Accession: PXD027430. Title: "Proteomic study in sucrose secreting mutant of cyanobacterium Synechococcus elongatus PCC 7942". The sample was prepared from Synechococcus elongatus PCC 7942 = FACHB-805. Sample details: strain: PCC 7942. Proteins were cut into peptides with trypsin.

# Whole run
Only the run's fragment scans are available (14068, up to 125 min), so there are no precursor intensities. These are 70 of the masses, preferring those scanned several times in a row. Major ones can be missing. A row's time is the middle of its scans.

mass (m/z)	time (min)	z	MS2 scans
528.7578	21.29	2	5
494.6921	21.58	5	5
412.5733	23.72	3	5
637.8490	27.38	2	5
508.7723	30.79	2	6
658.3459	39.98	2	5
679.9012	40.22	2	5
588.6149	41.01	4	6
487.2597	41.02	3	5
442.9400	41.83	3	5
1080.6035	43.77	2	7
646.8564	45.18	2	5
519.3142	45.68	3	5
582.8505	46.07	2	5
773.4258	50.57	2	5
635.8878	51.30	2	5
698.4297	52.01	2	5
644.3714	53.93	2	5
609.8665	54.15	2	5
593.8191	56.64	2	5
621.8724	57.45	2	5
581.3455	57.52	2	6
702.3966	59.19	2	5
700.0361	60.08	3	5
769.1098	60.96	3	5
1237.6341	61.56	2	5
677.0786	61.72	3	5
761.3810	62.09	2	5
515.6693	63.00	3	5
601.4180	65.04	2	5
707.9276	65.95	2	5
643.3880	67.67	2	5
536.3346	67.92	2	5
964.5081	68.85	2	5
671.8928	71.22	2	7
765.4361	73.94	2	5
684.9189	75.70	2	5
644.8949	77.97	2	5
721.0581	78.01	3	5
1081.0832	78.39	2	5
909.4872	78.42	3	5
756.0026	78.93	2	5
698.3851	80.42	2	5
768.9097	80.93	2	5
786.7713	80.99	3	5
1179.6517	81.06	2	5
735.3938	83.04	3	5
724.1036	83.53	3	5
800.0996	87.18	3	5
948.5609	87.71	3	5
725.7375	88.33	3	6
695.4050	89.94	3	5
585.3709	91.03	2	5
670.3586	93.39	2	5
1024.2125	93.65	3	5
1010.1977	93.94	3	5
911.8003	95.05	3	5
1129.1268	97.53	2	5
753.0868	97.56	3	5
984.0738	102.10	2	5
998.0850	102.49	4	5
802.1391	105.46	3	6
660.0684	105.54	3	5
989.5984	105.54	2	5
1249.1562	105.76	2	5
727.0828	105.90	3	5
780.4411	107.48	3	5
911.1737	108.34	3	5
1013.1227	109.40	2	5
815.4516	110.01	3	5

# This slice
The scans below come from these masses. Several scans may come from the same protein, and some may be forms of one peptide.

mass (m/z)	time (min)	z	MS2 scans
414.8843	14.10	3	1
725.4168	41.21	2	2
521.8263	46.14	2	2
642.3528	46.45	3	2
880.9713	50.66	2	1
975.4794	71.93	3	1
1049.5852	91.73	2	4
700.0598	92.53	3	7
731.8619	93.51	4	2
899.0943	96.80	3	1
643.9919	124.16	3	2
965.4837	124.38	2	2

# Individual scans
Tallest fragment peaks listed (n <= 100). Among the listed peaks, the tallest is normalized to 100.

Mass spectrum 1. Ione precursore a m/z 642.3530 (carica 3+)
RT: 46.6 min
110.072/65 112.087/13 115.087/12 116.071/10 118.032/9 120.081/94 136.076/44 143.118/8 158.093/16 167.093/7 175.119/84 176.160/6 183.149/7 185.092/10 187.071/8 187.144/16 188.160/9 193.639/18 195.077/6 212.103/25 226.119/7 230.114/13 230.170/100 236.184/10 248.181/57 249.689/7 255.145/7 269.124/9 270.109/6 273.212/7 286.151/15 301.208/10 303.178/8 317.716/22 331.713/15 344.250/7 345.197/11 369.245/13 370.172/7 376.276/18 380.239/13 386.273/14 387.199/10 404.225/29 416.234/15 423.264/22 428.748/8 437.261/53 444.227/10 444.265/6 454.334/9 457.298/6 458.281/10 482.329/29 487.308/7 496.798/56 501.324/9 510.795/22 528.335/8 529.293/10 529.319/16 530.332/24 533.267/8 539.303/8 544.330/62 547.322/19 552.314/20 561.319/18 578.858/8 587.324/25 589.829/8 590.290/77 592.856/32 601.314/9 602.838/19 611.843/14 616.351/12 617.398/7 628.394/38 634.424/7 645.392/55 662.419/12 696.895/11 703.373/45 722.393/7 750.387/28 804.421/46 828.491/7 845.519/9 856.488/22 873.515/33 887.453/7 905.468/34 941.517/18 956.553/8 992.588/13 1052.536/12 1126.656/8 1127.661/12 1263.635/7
Peptide call: [+229.1629]-RIYPNFTTLGETQR
Chance of being right: 0.99
Ion assignments: 175.119 -> y1, 303.178 -> y2, 404.225 -> y3, 533.267 -> y4, 590.290 -> y5, 703.373 -> y6, 804.421 -> y7, 905.468 -> y8, 1052.536 -> y9, 1263.635 -> y11, 386.273 -> b1, 193.639 -> b1 2+, 662.419 -> b3, 331.713 -> b3 2+, 380.239 -> b4 2+, 873.515 -> b5, 437.261 -> b5 2+, 510.795 -> b6 2+, 561.319 -> b7 2+, 611.843 -> b8 2+, 696.895 -> b10 2+, 158.093 -> y1-NH3, 286.151 -> y2-NH3, 387.199 -> y3-NH3, 887.453 -> y8-H2O, 482.329 -> b2-NH3, 645.392 -> b3-NH3, 856.488 -> b5-NH3, 428.748 -> b5-NH3 2+, 552.314 -> b7-H2O 2+, 602.838 -> b8-H2O 2+, 634.424 -> a3, 845.519 -> a5, 187.071 -> internal GE, 212.103 -> internal PN, 230.114 -> internal TQ, 112.087 -> imm. R-NH3, 120.081 -> imm. F, 136.076 -> imm. Y, 230.170 -> cleaved tag

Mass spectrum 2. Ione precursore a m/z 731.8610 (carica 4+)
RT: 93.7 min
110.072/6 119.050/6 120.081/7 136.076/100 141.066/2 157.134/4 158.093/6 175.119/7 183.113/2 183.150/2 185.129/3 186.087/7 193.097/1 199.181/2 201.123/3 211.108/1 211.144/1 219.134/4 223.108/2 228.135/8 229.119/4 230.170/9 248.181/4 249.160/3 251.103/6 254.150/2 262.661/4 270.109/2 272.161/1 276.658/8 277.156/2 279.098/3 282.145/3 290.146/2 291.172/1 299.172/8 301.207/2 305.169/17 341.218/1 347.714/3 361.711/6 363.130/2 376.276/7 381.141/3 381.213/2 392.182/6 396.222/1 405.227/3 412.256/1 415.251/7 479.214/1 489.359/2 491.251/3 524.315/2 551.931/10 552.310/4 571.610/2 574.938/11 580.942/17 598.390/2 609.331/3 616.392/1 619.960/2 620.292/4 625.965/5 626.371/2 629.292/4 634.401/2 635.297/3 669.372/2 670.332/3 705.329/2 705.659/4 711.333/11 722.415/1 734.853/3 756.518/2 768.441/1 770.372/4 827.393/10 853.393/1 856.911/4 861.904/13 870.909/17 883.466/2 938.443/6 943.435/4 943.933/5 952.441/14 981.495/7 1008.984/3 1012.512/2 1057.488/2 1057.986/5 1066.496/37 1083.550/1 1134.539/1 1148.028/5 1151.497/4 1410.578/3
Peptide call: [+229.1629]-ANHGLSGDSRDEANSYIDYLINALS
Chance of being right: 0.99
Ion assignments: 219.134 -> y2, 301.207 -> b1, 415.251 -> b2, 552.310 -> b3, 276.658 -> b3 2+, 609.331 -> b4, 305.169 -> b4 2+, 722.415 -> b5, 361.711 -> b5 2+, 405.227 -> b6 2+, 981.495 -> b8, 491.251 -> b8 2+, 670.332 -> b11 2+, 734.853 -> b12 2+, 770.372 -> b13 2+, 827.393 -> b14 2+, 551.931 -> b14 3+, 870.909 -> b15 2+, 580.942 -> b15 3+, 952.441 -> b16 2+, 635.297 -> b16 3+, 1008.984 -> b17 2+, 1066.496 -> b18 2+, 711.333 -> b18 3+, 1148.028 -> b19 2+, 201.123 -> y2-H2O, 272.161 -> y3-H2O, 396.222 -> b6-H2O 2+, 861.904 -> b15-H2O 2+, 943.435 -> b16-H2O 2+, 943.933 -> b16-NH3 2+, 1057.488 -> b18-H2O 2+, 1057.986 -> b18-NH3 2+, 524.315 -> a3, 157.134 -> internal AL-CO, 158.093 -> internal AN-CO, 185.129 -> internal AL, 186.087 -> internal AN, 223.108 -> internal SY-CO, 228.135 -> internal IN, 229.119 -> internal ID, 249.160 -> internal YI-CO, 251.103 -> internal SY, 277.156 -> internal YI, 279.098 -> internal DY, 299.172 -> internal INA, 341.218 -> internal LIN, 392.182 -> internal YID, 412.256 -> internal LINA, 479.214 -> internal SYID, 110.072 -> imm. H, 136.076 -> imm. Y, 230.170 -> cleaved tag

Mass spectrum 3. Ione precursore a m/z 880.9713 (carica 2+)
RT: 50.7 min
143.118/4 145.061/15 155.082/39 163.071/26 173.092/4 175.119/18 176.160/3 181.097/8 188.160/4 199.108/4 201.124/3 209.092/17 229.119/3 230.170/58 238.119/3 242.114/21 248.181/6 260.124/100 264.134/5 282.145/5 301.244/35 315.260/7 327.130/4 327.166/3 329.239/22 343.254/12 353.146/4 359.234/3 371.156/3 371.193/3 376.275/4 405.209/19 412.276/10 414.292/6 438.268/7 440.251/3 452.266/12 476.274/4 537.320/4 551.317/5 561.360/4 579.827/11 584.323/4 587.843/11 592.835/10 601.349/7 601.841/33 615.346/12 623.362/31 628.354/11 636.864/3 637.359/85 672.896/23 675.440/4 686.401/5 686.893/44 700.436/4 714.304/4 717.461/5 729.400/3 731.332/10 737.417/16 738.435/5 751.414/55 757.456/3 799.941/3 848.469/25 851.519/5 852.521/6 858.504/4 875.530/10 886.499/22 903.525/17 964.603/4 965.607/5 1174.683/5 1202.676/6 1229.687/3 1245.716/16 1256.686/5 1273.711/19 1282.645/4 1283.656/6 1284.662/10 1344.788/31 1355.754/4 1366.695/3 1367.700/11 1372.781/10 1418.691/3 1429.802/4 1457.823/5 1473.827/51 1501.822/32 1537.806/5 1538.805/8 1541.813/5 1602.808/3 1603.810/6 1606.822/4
Peptide call: [+229.1629]-LAFRGEPTTAVEPGS
Chance of being right: 0.99
Ion assignments: 163.071 -> y2, 260.124 -> y3, 1418.691 -> y14, 343.254 -> b1, 414.292 -> b2, 561.360 -> b3, 717.461 -> b4, 903.525 -> b6, 551.317 -> b8 2+, 1202.676 -> b9, 601.841 -> b9 2+, 1273.711 -> b10, 637.359 -> b10 2+, 1372.781 -> b11, 686.893 -> b11 2+, 1501.822 -> b12, 751.414 -> b12 2+, 799.941 -> b13 2+, 145.061 -> y2-H2O, 242.114 -> y3-H2O, 371.156 -> y4-H2O, 700.436 -> b4-NH3, 757.456 -> b5-NH3, 886.499 -> b6-NH3, 592.835 -> b9-H2O 2+, 1256.686 -> b10-NH3, 628.354 -> b10-H2O 2+, 1355.754 -> b11-NH3, 315.260 -> a1, 875.530 -> a6, 1174.683 -> a9, 1245.716 -> a10, 1344.788 -> a11, 1473.827 -> a12, 155.082 -> internal PG, 173.092 -> internal TA, 181.097 -> internal PT-H2O, 199.108 -> internal PT, 201.124 -> internal VE-CO, 229.119 -> internal VE, 371.193 -> internal PTTA, 230.170 -> cleaved tag

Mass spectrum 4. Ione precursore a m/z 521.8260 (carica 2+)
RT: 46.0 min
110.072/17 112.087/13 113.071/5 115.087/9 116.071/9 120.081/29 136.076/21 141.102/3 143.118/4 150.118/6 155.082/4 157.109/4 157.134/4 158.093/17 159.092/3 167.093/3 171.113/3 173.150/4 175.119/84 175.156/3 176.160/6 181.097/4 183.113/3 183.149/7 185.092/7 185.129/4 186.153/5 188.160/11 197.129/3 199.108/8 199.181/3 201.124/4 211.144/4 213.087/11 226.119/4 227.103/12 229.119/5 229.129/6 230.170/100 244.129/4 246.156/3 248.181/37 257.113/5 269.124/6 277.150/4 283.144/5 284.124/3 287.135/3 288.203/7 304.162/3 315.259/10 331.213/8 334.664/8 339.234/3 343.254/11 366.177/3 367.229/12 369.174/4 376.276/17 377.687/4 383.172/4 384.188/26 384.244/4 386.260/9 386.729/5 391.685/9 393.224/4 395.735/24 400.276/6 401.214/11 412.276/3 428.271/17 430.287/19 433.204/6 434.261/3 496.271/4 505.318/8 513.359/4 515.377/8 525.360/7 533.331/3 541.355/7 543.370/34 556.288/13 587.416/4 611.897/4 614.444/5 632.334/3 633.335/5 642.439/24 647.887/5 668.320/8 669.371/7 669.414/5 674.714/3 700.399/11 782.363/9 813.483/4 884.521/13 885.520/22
Peptide call: [+229.1629]-LSLVPER
Chance of being right: 0.99
Ion assignments: 175.119 -> y1, 304.162 -> y2, 401.214 -> y3, 700.399 -> y6, 343.254 -> b1, 430.287 -> b2, 543.370 -> b3, 642.439 -> b4, 157.109 -> y1-H2O, 158.093 -> y1-NH3, 287.135 -> y2-NH3, 384.188 -> y3-NH3, 412.276 -> b2-H2O, 525.360 -> b3-H2O, 315.259 -> a1, 515.377 -> a3, 614.444 -> a4, 112.087 -> imm. R-NH3, 230.170 -> cleaved tag

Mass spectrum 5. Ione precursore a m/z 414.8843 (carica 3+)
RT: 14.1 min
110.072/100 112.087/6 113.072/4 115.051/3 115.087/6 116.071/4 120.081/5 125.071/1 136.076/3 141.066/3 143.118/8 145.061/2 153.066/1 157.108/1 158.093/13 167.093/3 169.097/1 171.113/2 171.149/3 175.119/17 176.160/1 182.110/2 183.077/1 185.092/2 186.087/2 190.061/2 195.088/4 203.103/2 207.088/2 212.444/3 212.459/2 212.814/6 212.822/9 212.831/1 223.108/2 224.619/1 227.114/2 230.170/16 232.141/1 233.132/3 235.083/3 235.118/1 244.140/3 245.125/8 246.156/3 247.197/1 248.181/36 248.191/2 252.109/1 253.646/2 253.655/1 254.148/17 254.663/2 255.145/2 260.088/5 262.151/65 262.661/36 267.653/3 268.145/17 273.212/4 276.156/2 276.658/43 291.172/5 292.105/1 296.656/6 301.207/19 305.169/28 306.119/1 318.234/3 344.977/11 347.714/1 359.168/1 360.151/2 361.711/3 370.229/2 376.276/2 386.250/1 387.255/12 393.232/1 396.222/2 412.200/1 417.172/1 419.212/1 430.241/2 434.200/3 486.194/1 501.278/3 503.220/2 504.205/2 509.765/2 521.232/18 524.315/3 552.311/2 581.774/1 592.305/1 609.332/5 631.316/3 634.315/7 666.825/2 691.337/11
Against scan 2, this peptide measures about 1681.78 Da lighter. The peaks in common include scan 2's b1, b3, b3 2+, b4, b4 2+ and b5 2+.
Peptide call: [+229.1629]-ANHGLSGDSR
Chance of being right: 0.99
Ion assignments: 175.119 -> y1, 262.151 -> y2, 434.200 -> y4, 521.232 -> y5, 634.315 -> y6, 691.337 -> y7, 301.207 -> b1, 552.311 -> b3, 276.658 -> b3 2+, 609.332 -> b4, 305.169 -> b4 2+, 361.711 -> b5 2+, 157.108 -> y1-H2O, 158.093 -> y1-NH3, 244.140 -> y2-H2O, 245.125 -> y2-NH3, 359.168 -> y3-H2O, 360.151 -> y3-NH3, 417.172 -> y4-NH3, 503.220 -> y5-H2O, 504.205 -> y5-NH3, 267.653 -> b3-H2O 2+, 268.145 -> b3-NH3 2+, 592.305 -> b4-NH3, 296.656 -> b4-NH3 2+, 396.222 -> b6-H2O 2+, 273.212 -> a1, 387.255 -> a2, 524.315 -> a3, 143.118 -> internal GL-CO, 145.061 -> internal SG, 167.093 -> internal HG-CO, 171.113 -> internal GL, 195.088 -> internal HG, 252.109 -> internal NH, 260.088 -> internal SGD, 110.072 -> imm. H, 112.087 -> imm. R-NH3, 230.170 -> cleaved tag

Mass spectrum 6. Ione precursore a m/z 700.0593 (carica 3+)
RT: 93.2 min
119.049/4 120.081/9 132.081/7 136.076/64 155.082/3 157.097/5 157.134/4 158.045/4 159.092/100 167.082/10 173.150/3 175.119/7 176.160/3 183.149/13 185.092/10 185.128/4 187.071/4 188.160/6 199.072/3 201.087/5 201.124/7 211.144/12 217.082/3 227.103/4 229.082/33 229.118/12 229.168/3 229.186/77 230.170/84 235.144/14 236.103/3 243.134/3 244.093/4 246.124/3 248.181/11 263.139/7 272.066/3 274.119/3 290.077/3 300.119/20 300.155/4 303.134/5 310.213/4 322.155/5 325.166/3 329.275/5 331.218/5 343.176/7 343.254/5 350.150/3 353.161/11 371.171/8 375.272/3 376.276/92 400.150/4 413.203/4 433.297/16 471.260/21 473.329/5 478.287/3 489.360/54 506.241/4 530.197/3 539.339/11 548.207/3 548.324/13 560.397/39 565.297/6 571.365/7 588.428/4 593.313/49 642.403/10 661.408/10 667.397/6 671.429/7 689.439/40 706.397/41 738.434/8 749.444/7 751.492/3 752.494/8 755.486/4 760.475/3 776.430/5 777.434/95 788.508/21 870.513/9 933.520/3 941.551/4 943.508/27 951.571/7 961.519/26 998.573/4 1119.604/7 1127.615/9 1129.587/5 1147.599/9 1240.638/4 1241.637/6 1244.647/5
Peptide call: [+229.1629]-TFDLAPSWYVEALK[+229.1629]
Chance of being right: 0.99
Ion assignments: 376.276 -> y1, 489.360 -> y2, 560.397 -> y3, 689.439 -> y4, 788.508 -> y5, 951.571 -> y6, 331.218 -> b1, 478.287 -> b2, 593.313 -> b3, 706.397 -> b4, 777.434 -> b5, 961.519 -> b7, 1147.599 -> b8, 671.429 -> y4-H2O, 943.508 -> b7-H2O, 1129.587 -> b8-H2O, 749.444 -> a5, 933.520 -> a7, 1119.604 -> a8, 157.097 -> internal PS-CO, 157.134 -> internal LA-CO, 167.082 -> internal PS-H2O, 185.092 -> internal PS, 185.128 -> internal LA, 201.087 -> internal EA, 201.124 -> internal DL-CO, 229.118 -> internal DL, 235.144 -> internal YV-CO, 246.124 -> internal SW-CO, 263.139 -> internal YV, 274.119 -> internal SW, 300.155 -> internal DLA, 322.155 -> internal WY-CO, 350.150 -> internal WY, 353.161 -> internal PSW-H2O, 371.171 -> internal PSW, 120.081 -> imm. F, 136.076 -> imm. Y, 159.092 -> imm. W, 230.170 -> cleaved tag

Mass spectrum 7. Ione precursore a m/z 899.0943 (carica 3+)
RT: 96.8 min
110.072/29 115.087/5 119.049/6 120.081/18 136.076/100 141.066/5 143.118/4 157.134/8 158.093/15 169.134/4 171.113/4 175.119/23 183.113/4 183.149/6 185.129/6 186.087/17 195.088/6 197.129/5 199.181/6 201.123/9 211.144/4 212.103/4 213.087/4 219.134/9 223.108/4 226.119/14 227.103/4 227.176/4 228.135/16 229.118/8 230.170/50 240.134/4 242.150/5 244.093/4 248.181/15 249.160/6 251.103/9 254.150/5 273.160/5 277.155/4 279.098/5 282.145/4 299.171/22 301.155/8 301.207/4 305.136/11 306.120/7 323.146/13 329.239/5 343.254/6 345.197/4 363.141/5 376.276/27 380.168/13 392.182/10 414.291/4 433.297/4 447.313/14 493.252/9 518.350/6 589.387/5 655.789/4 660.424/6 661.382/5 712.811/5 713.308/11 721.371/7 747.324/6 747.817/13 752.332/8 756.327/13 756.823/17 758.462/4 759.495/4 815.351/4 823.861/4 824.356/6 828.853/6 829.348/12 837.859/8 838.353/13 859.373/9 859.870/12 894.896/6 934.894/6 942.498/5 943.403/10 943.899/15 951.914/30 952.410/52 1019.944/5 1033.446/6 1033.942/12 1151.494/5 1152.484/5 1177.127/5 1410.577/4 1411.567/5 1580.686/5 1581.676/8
Against scan 2, the neutral mass is about 229.15 Da lighter. The peaks in common include scan 2's y2. Shifted by that mass, divided by the ion's charge: scan 2's b4 to 380.168, b5 to 493.252, b8 to 752.332, b13 2+ to 655.789, b14 2+ to 712.811.
Peptide call: ANHGLSGDSRDEANSYIDYLINALS
Chance of being right: 0.99
Ion assignments: 219.134 -> y2, 186.087 -> b2, 323.146 -> b3, 380.168 -> b4, 493.252 -> b5, 752.332 -> b8, 655.789 -> b13 2+, 712.811 -> b14 2+, 756.327 -> b15 2+, 837.859 -> b16 2+, 951.914 -> b18 2+, 1033.446 -> b19 2+, 201.123 -> y2-H2O, 305.136 -> b3-H2O, 306.120 -> b3-NH3, 363.141 -> b4-NH3, 747.324 -> b15-H2O 2+, 747.817 -> b15-NH3 2+, 828.853 -> b16-H2O 2+, 829.348 -> b16-NH3 2+, 943.403 -> b18-NH3 2+, 158.093 -> a2, 299.171 -> internal INA, 392.182 -> internal YID, 110.072 -> imm. H, 136.076 -> imm. Y, 756.823 -> b15 2+ isotope, 943.899 -> b18-NH3 2+ isotope, 952.410 -> b18 2+ isotope, 1033.942 -> b19 2+ isotope

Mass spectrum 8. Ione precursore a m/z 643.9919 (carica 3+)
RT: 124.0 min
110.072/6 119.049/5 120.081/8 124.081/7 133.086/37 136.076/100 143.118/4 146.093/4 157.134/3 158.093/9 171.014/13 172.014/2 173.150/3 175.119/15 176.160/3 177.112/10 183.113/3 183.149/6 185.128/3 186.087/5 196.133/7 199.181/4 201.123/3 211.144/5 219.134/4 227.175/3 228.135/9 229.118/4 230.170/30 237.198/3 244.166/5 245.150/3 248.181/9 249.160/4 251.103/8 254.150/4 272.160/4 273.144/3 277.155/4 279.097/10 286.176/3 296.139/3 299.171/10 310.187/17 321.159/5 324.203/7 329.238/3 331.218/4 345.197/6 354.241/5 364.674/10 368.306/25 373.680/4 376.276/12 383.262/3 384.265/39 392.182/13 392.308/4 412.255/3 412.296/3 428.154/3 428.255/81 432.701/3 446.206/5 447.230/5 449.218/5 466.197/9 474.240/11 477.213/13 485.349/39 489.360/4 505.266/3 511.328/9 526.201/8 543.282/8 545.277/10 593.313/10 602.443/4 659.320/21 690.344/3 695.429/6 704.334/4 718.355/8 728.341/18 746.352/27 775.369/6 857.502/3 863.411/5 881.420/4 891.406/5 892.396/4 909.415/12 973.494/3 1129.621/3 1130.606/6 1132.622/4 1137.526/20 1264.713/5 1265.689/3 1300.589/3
Peptide call: [+229.1629]-DEANSYIDYLINALS
Chance of being right: 0.99
Ion assignments: 219.134 -> y2, 345.197 -> b1, 474.240 -> b2, 545.277 -> b3, 659.320 -> b4, 746.352 -> b5, 909.415 -> b6, 1137.526 -> b8, 1300.589 -> b9, 201.123 -> y2-H2O, 272.160 -> y3-H2O, 728.341 -> b5-H2O, 891.406 -> b6-H2O, 892.396 -> b6-NH3, 718.355 -> a5, 881.420 -> a6, 299.171 -> internal INA, 392.182 -> internal YID, 412.255 -> internal LINA, 505.266 -> internal IDYL, 136.076 -> imm. Y, 230.170 -> cleaved tag

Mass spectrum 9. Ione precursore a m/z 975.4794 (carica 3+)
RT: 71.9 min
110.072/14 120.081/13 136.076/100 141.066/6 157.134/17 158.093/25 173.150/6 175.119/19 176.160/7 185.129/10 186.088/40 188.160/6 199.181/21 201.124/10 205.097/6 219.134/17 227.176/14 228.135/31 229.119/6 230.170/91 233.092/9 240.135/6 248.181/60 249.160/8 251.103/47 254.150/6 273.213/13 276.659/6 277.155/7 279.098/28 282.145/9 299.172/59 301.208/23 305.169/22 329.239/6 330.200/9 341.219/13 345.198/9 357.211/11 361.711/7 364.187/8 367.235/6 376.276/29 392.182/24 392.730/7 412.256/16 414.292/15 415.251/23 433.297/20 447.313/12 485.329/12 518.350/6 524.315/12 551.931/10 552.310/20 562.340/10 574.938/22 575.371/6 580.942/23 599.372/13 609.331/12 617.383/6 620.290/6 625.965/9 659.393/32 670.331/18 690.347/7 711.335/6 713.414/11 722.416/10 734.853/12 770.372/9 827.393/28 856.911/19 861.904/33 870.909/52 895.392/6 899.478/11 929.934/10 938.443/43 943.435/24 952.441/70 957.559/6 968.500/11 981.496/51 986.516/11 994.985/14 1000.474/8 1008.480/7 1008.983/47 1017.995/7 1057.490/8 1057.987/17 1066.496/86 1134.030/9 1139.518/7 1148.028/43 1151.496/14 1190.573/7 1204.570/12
The same neutral mass as scan 2, at another charge, but 22 min earlier. The peaks in common include scan 2's b13 2+, b14 2+, b15 2+, b16 2+, b17 2+, b18 2+, b19 2+ and y2.
Peptide call: [+229.1629]-ANHGLSGDSRDEANSYIDYLINALS
Chance of being right: 0.99
Ion assignments: 219.134 -> y2, 301.208 -> b1, 415.251 -> b2, 552.310 -> b3, 276.659 -> b3 2+, 609.331 -> b4, 305.169 -> b4 2+, 722.416 -> b5, 361.711 -> b5 2+, 981.496 -> b8, 670.331 -> b11 2+, 734.853 -> b12 2+, 770.372 -> b13 2+, 827.393 -> b14 2+, 870.909 -> b15 2+, 952.441 -> b16 2+, 1008.983 -> b17 2+, 1066.496 -> b18 2+, 1148.028 -> b19 2+, 1204.570 -> b20 2+, 201.124 -> y2-H2O, 861.904 -> b15-H2O 2+, 943.435 -> b16-H2O 2+, 1000.474 -> b17-NH3 2+, 1057.490 -> b18-H2O 2+, 1057.987 -> b18-NH3 2+, 1139.518 -> b19-NH3 2+, 273.213 -> a1, 524.315 -> a3, 157.134 -> internal AL-CO, 158.093 -> internal AN-CO, 185.129 -> internal AL, 186.088 -> internal AN, 199.181 -> internal LI-CO, 227.176 -> internal LI, 228.135 -> internal IN, 229.119 -> internal ID, 233.092 -> internal SY-H2O, 249.160 -> internal YI-CO, 251.103 -> internal SY, 277.155 -> internal YI, 279.098 -> internal DY, 299.172 -> internal INA, 341.219 -> internal LIN, 364.187 -> internal SYI, 392.182 -> internal YID, 412.256 -> internal LINA, 110.072 -> imm. H, 136.076 -> imm. Y, 230.170 -> cleaved tag

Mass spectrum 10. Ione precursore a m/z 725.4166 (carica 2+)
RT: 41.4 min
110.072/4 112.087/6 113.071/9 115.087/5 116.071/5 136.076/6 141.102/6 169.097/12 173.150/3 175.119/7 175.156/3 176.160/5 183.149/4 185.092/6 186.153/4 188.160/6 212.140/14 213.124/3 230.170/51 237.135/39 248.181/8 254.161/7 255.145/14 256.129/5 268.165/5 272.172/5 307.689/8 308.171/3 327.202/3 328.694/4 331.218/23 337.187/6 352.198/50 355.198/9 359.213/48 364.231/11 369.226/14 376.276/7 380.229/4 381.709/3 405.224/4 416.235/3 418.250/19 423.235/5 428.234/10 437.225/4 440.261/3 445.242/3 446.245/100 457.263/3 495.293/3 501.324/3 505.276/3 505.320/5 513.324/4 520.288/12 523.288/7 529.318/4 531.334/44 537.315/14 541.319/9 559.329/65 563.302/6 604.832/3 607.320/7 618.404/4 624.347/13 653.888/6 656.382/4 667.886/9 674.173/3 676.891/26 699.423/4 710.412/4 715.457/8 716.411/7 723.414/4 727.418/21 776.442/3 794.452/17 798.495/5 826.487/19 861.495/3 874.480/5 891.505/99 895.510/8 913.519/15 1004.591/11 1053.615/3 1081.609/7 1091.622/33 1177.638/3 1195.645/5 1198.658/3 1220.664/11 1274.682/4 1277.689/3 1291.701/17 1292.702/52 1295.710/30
Peptide call: [+229.1629]-ESIPAVSPAPRP
Chance of being right: 0.99
Ion assignments: 116.071 -> y1, 272.172 -> y2, 369.226 -> y3, 440.261 -> y4, 537.315 -> y5, 624.347 -> y6, 723.414 -> y7, 794.452 -> y8, 891.505 -> y9, 1004.591 -> y10, 1091.622 -> y11, 359.213 -> b1, 446.245 -> b2, 559.329 -> b3, 656.382 -> b4, 727.418 -> b5, 826.487 -> b6, 913.519 -> b7, 1081.609 -> b9, 667.886 -> b11 2+, 254.161 -> y2-H2O, 255.145 -> y2-NH3, 352.198 -> y3-NH3, 423.235 -> y4-NH3, 520.288 -> y5-NH3, 607.320 -> y6-NH3, 776.442 -> y8-H2O, 874.480 -> y9-NH3, 428.234 -> b2-H2O, 541.319 -> b3-H2O, 895.510 -> b7-H2O, 331.218 -> a1, 418.250 -> a2, 531.334 -> a3, 699.423 -> a5, 798.495 -> a6, 1053.615 -> a9, 716.411 -> p-H2O 2+, 141.102 -> internal PA-CO, 169.097 -> internal PA, 185.092 -> internal SP, 256.129 -> internal SPA, 268.165 -> internal PAV, 355.198 -> internal PAVS, 523.288 -> internal PAVSPA, 112.087 -> imm. R-NH3, 230.170 -> cleaved tag

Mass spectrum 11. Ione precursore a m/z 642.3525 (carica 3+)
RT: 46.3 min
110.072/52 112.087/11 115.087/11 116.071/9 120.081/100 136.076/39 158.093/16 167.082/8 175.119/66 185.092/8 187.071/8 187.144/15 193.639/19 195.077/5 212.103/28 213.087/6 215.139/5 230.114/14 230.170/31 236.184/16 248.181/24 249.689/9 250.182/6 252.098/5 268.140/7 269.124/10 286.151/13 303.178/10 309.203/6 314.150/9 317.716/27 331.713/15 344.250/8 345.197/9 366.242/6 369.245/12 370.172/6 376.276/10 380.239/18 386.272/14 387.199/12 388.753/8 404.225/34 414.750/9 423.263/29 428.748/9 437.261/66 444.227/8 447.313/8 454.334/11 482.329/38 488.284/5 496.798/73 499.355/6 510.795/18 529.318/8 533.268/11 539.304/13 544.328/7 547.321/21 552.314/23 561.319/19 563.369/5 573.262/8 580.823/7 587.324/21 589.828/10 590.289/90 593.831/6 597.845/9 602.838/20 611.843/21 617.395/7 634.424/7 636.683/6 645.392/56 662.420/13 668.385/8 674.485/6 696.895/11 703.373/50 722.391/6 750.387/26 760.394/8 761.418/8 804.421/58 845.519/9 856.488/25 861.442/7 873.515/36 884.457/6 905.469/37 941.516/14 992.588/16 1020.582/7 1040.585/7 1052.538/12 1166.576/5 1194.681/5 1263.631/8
Same precursor as scan 1 and at about the same time. The peaks in common include scan 1's y3, y4, y5, y6, y7, y8, y9 and y11.
Peptide call: [+229.1629]-RIYPNFTTLGETQR
Chance of being right: 0.99
Ion assignments: 175.119 -> y1, 303.178 -> y2, 404.225 -> y3, 533.268 -> y4, 590.289 -> y5, 703.373 -> y6, 804.421 -> y7, 905.469 -> y8, 1052.538 -> y9, 1166.576 -> y10, 1263.631 -> y11, 386.272 -> b1, 193.639 -> b1 2+, 499.355 -> b2, 250.182 -> b2 2+, 662.420 -> b3, 331.713 -> b3 2+, 380.239 -> b4 2+, 873.515 -> b5, 437.261 -> b5 2+, 1020.582 -> b6, 510.795 -> b6 2+, 561.319 -> b7 2+, 611.843 -> b8 2+, 668.385 -> b9 2+, 696.895 -> b10 2+, 761.418 -> b11 2+, 158.093 -> y1-NH3, 286.151 -> y2-NH3, 387.199 -> y3-NH3, 573.262 -> y5-NH3, 482.329 -> b2-NH3, 645.392 -> b3-NH3, 856.488 -> b5-NH3, 428.748 -> b5-NH3 2+, 552.314 -> b7-H2O 2+, 602.838 -> b8-H2O 2+, 634.424 -> a3, 845.519 -> a5, 992.588 -> a6, 636.683 -> p-NH3 3+, 187.071 -> internal GE, 187.144 -> internal TL-CO, 212.103 -> internal PN, 215.139 -> internal TL, 230.114 -> internal TQ, 112.087 -> imm. R-NH3, 120.081 -> imm. F, 136.076 -> imm. Y, 230.170 -> cleaved tag
Apparently also in the isolation window: [+229.1629]-DIEYHVGQQSVGLPR (3+, m/z 643.01): 587.324 -> b3, 750.387 -> b4, 941.516 -> y9, 1040.585 -> y10

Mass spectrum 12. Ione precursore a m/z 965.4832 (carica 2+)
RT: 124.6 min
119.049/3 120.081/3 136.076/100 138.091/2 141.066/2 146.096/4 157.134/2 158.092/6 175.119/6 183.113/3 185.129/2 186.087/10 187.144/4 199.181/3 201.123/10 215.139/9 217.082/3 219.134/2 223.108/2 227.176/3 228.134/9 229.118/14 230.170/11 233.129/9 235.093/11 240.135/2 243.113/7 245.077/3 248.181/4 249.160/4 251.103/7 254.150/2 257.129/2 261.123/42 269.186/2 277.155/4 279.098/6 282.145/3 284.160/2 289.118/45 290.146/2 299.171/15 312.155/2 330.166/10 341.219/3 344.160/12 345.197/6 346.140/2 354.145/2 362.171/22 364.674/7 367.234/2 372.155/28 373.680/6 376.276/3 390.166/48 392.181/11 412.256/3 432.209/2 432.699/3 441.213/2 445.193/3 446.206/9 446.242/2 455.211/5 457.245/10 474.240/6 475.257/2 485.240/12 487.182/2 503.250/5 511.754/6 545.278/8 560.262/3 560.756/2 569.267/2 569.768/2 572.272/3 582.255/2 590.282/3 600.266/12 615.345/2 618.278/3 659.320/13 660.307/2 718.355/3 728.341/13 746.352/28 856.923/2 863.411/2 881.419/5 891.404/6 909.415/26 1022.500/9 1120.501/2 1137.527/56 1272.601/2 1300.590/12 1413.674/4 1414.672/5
Same neutral mass as scan 8, in a different charge state. Shared peaks include that scan's b2, b3, b4, b5, b6, b8, b9 and y2.
Peptide call: [+229.1629]-DEANSYIDYLINALS
Chance of being right: 0.99
Ion assignments: 219.134 -> y2, 345.197 -> b1, 474.240 -> b2, 545.278 -> b3, 659.320 -> b4, 746.352 -> b5, 909.415 -> b6, 1022.500 -> b7, 1137.527 -> b8, 1300.590 -> b9, 1413.674 -> b10, 201.123 -> y2-H2O, 728.341 -> b5-H2O, 891.404 -> b6-H2O, 1120.501 -> b8-NH3, 446.242 -> a2, 718.355 -> a5, 881.419 -> a6, 1272.601 -> a9, 299.171 -> internal INA, 341.219 -> internal LIN, 392.181 -> internal YID, 412.256 -> internal LINA, 136.076 -> imm. Y, 230.170 -> cleaved tag, 1414.672 -> b10 isotope

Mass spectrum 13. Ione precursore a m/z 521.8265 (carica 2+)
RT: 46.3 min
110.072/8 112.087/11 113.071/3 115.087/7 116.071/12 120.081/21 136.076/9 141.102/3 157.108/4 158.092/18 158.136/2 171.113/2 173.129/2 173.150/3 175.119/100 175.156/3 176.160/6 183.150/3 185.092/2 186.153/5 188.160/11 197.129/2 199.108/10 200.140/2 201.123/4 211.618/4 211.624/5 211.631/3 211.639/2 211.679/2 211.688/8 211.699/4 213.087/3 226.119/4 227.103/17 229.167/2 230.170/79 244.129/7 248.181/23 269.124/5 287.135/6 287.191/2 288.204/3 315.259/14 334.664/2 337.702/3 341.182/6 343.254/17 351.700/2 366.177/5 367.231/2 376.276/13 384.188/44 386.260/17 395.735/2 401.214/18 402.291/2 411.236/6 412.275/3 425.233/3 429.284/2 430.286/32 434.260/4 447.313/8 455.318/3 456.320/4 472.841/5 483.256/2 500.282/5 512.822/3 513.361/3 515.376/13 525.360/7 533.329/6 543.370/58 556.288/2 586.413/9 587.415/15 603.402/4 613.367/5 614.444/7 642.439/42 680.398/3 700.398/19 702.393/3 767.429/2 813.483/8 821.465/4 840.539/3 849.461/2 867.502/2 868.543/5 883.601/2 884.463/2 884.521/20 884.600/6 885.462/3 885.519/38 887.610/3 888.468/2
Same precursor as scan 4 and at about the same time. The peaks in common include that scan's b1, b2, b3, b4, y1, y3 and y6.
Peptide call: [+229.1629]-LSLVPER
Chance of being right: 0.99
Ion assignments: 175.119 -> y1, 401.214 -> y3, 500.282 -> y4, 613.367 -> y5, 700.398 -> y6, 343.254 -> b1, 430.286 -> b2, 543.370 -> b3, 642.439 -> b4, 157.108 -> y1-H2O, 158.092 -> y1-NH3, 287.135 -> y2-NH3, 384.188 -> y3-NH3, 483.256 -> y4-NH3, 412.275 -> b2-H2O, 525.360 -> b3-H2O, 315.259 -> a1, 402.291 -> a2, 515.376 -> a3, 614.444 -> a4, 512.822 -> p-H2O 2+, 173.129 -> internal SL-CO, 197.129 -> internal VP, 199.108 -> internal PE-CO, 201.123 -> internal SL, 227.103 -> internal PE, 112.087 -> imm. R-NH3, 230.170 -> cleaved tag

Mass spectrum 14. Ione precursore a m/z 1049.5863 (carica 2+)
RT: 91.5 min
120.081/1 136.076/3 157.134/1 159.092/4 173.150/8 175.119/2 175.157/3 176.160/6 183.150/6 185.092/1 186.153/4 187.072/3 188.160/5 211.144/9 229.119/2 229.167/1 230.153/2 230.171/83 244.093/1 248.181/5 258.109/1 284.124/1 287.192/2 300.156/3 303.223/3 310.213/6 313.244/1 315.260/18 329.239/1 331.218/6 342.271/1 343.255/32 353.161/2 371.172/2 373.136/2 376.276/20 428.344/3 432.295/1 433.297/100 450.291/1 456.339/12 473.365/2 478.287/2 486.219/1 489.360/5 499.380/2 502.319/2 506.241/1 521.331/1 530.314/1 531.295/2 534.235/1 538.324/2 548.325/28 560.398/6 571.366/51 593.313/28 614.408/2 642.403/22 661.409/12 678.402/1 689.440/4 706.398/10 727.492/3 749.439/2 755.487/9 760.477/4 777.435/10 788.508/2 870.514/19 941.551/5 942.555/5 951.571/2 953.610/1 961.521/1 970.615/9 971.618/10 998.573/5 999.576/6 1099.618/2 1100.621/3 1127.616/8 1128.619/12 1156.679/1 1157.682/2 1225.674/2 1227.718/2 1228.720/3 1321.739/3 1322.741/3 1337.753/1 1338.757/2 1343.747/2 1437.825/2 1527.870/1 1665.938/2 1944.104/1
Same neutral mass as scan 6, at another charge, but 2 min earlier. The peaks in common include that scan's b5, b7, y1, y2, y3, y4, y5 and y6.
Peptide call: [+229.1629]-TFDLAPSWYVEALK[+229.1629]
Chance of being right: 0.99
Ion assignments: 376.276 -> y1, 489.360 -> y2, 560.398 -> y3, 689.440 -> y4, 788.508 -> y5, 951.571 -> y6, 1321.739 -> y9, 331.218 -> b1, 478.287 -> b2, 593.313 -> b3, 706.398 -> b4, 777.435 -> b5, 961.521 -> b7, 303.223 -> a1, 450.291 -> a2, 678.402 -> a4, 749.439 -> a5, 120.081 -> imm. F, 136.076 -> imm. Y, 159.092 -> imm. W, 230.171 -> cleaved tag, 1322.741 -> y9 isotope

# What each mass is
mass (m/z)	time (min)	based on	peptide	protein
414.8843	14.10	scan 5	[+229.1629]-ANHGLSGDSR	cpcA1 (or a close relative)
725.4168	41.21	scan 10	[+229.1629]-ESIPAVSPAPRP	Uncharacterized protein (Q8GA99)
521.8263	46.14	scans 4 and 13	[+229.1629]-LSLVPER	Uncharacterized protein (Q8GA99)
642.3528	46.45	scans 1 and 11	[+229.1629]-RIYPNFTTLGETQR	Uncharacterized protein (Q8GA99)
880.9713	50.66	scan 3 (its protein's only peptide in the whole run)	[+229.1629]-LAFRGEPTTAVEPGS	Na+/H+ antiporter (Q31KN0) (rests on one peptide)
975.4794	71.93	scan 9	[+229.1629]-ANHGLSGDSRDEANSYIDYLINALS	cpcA1 (or a close relative)
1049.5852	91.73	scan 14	[+229.1629]-TFDLAPSWYVEALK[+229.1629]	cpcA1 (or a close relative)
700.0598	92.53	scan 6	[+229.1629]-TFDLAPSWYVEALK[+229.1629]	cpcA1 (or a close relative)
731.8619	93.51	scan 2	[+229.1629]-ANHGLSGDSRDEANSYIDYLINALS	cpcA1 (or a close relative)
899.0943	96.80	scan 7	ANHGLSGDSRDEANSYIDYLINALS	cpcA1 (or a close relative)
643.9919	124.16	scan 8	[+229.1629]-DEANSYIDYLINALS	cpcA1 (or a close relative)
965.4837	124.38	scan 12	[+229.1629]-DEANSYIDYLINALS	cpcA1 (or a close relative)

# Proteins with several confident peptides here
- Scans 1, 4, 10, 11 and 13: 3 peptides of Uncharacterized protein (sek0041, Q8GA99). These scans cover residues 125-131 and 163-188 of its 188 residues.
- Scans 2, 5, 6, 7, 8, 9, 12 and 14: 4 peptides of C-phycocyanin alpha subunit (cpcA1, P13530). These scans cover residues 122-135 and 139-163 of its 163 residues. Each could also come from a close relative.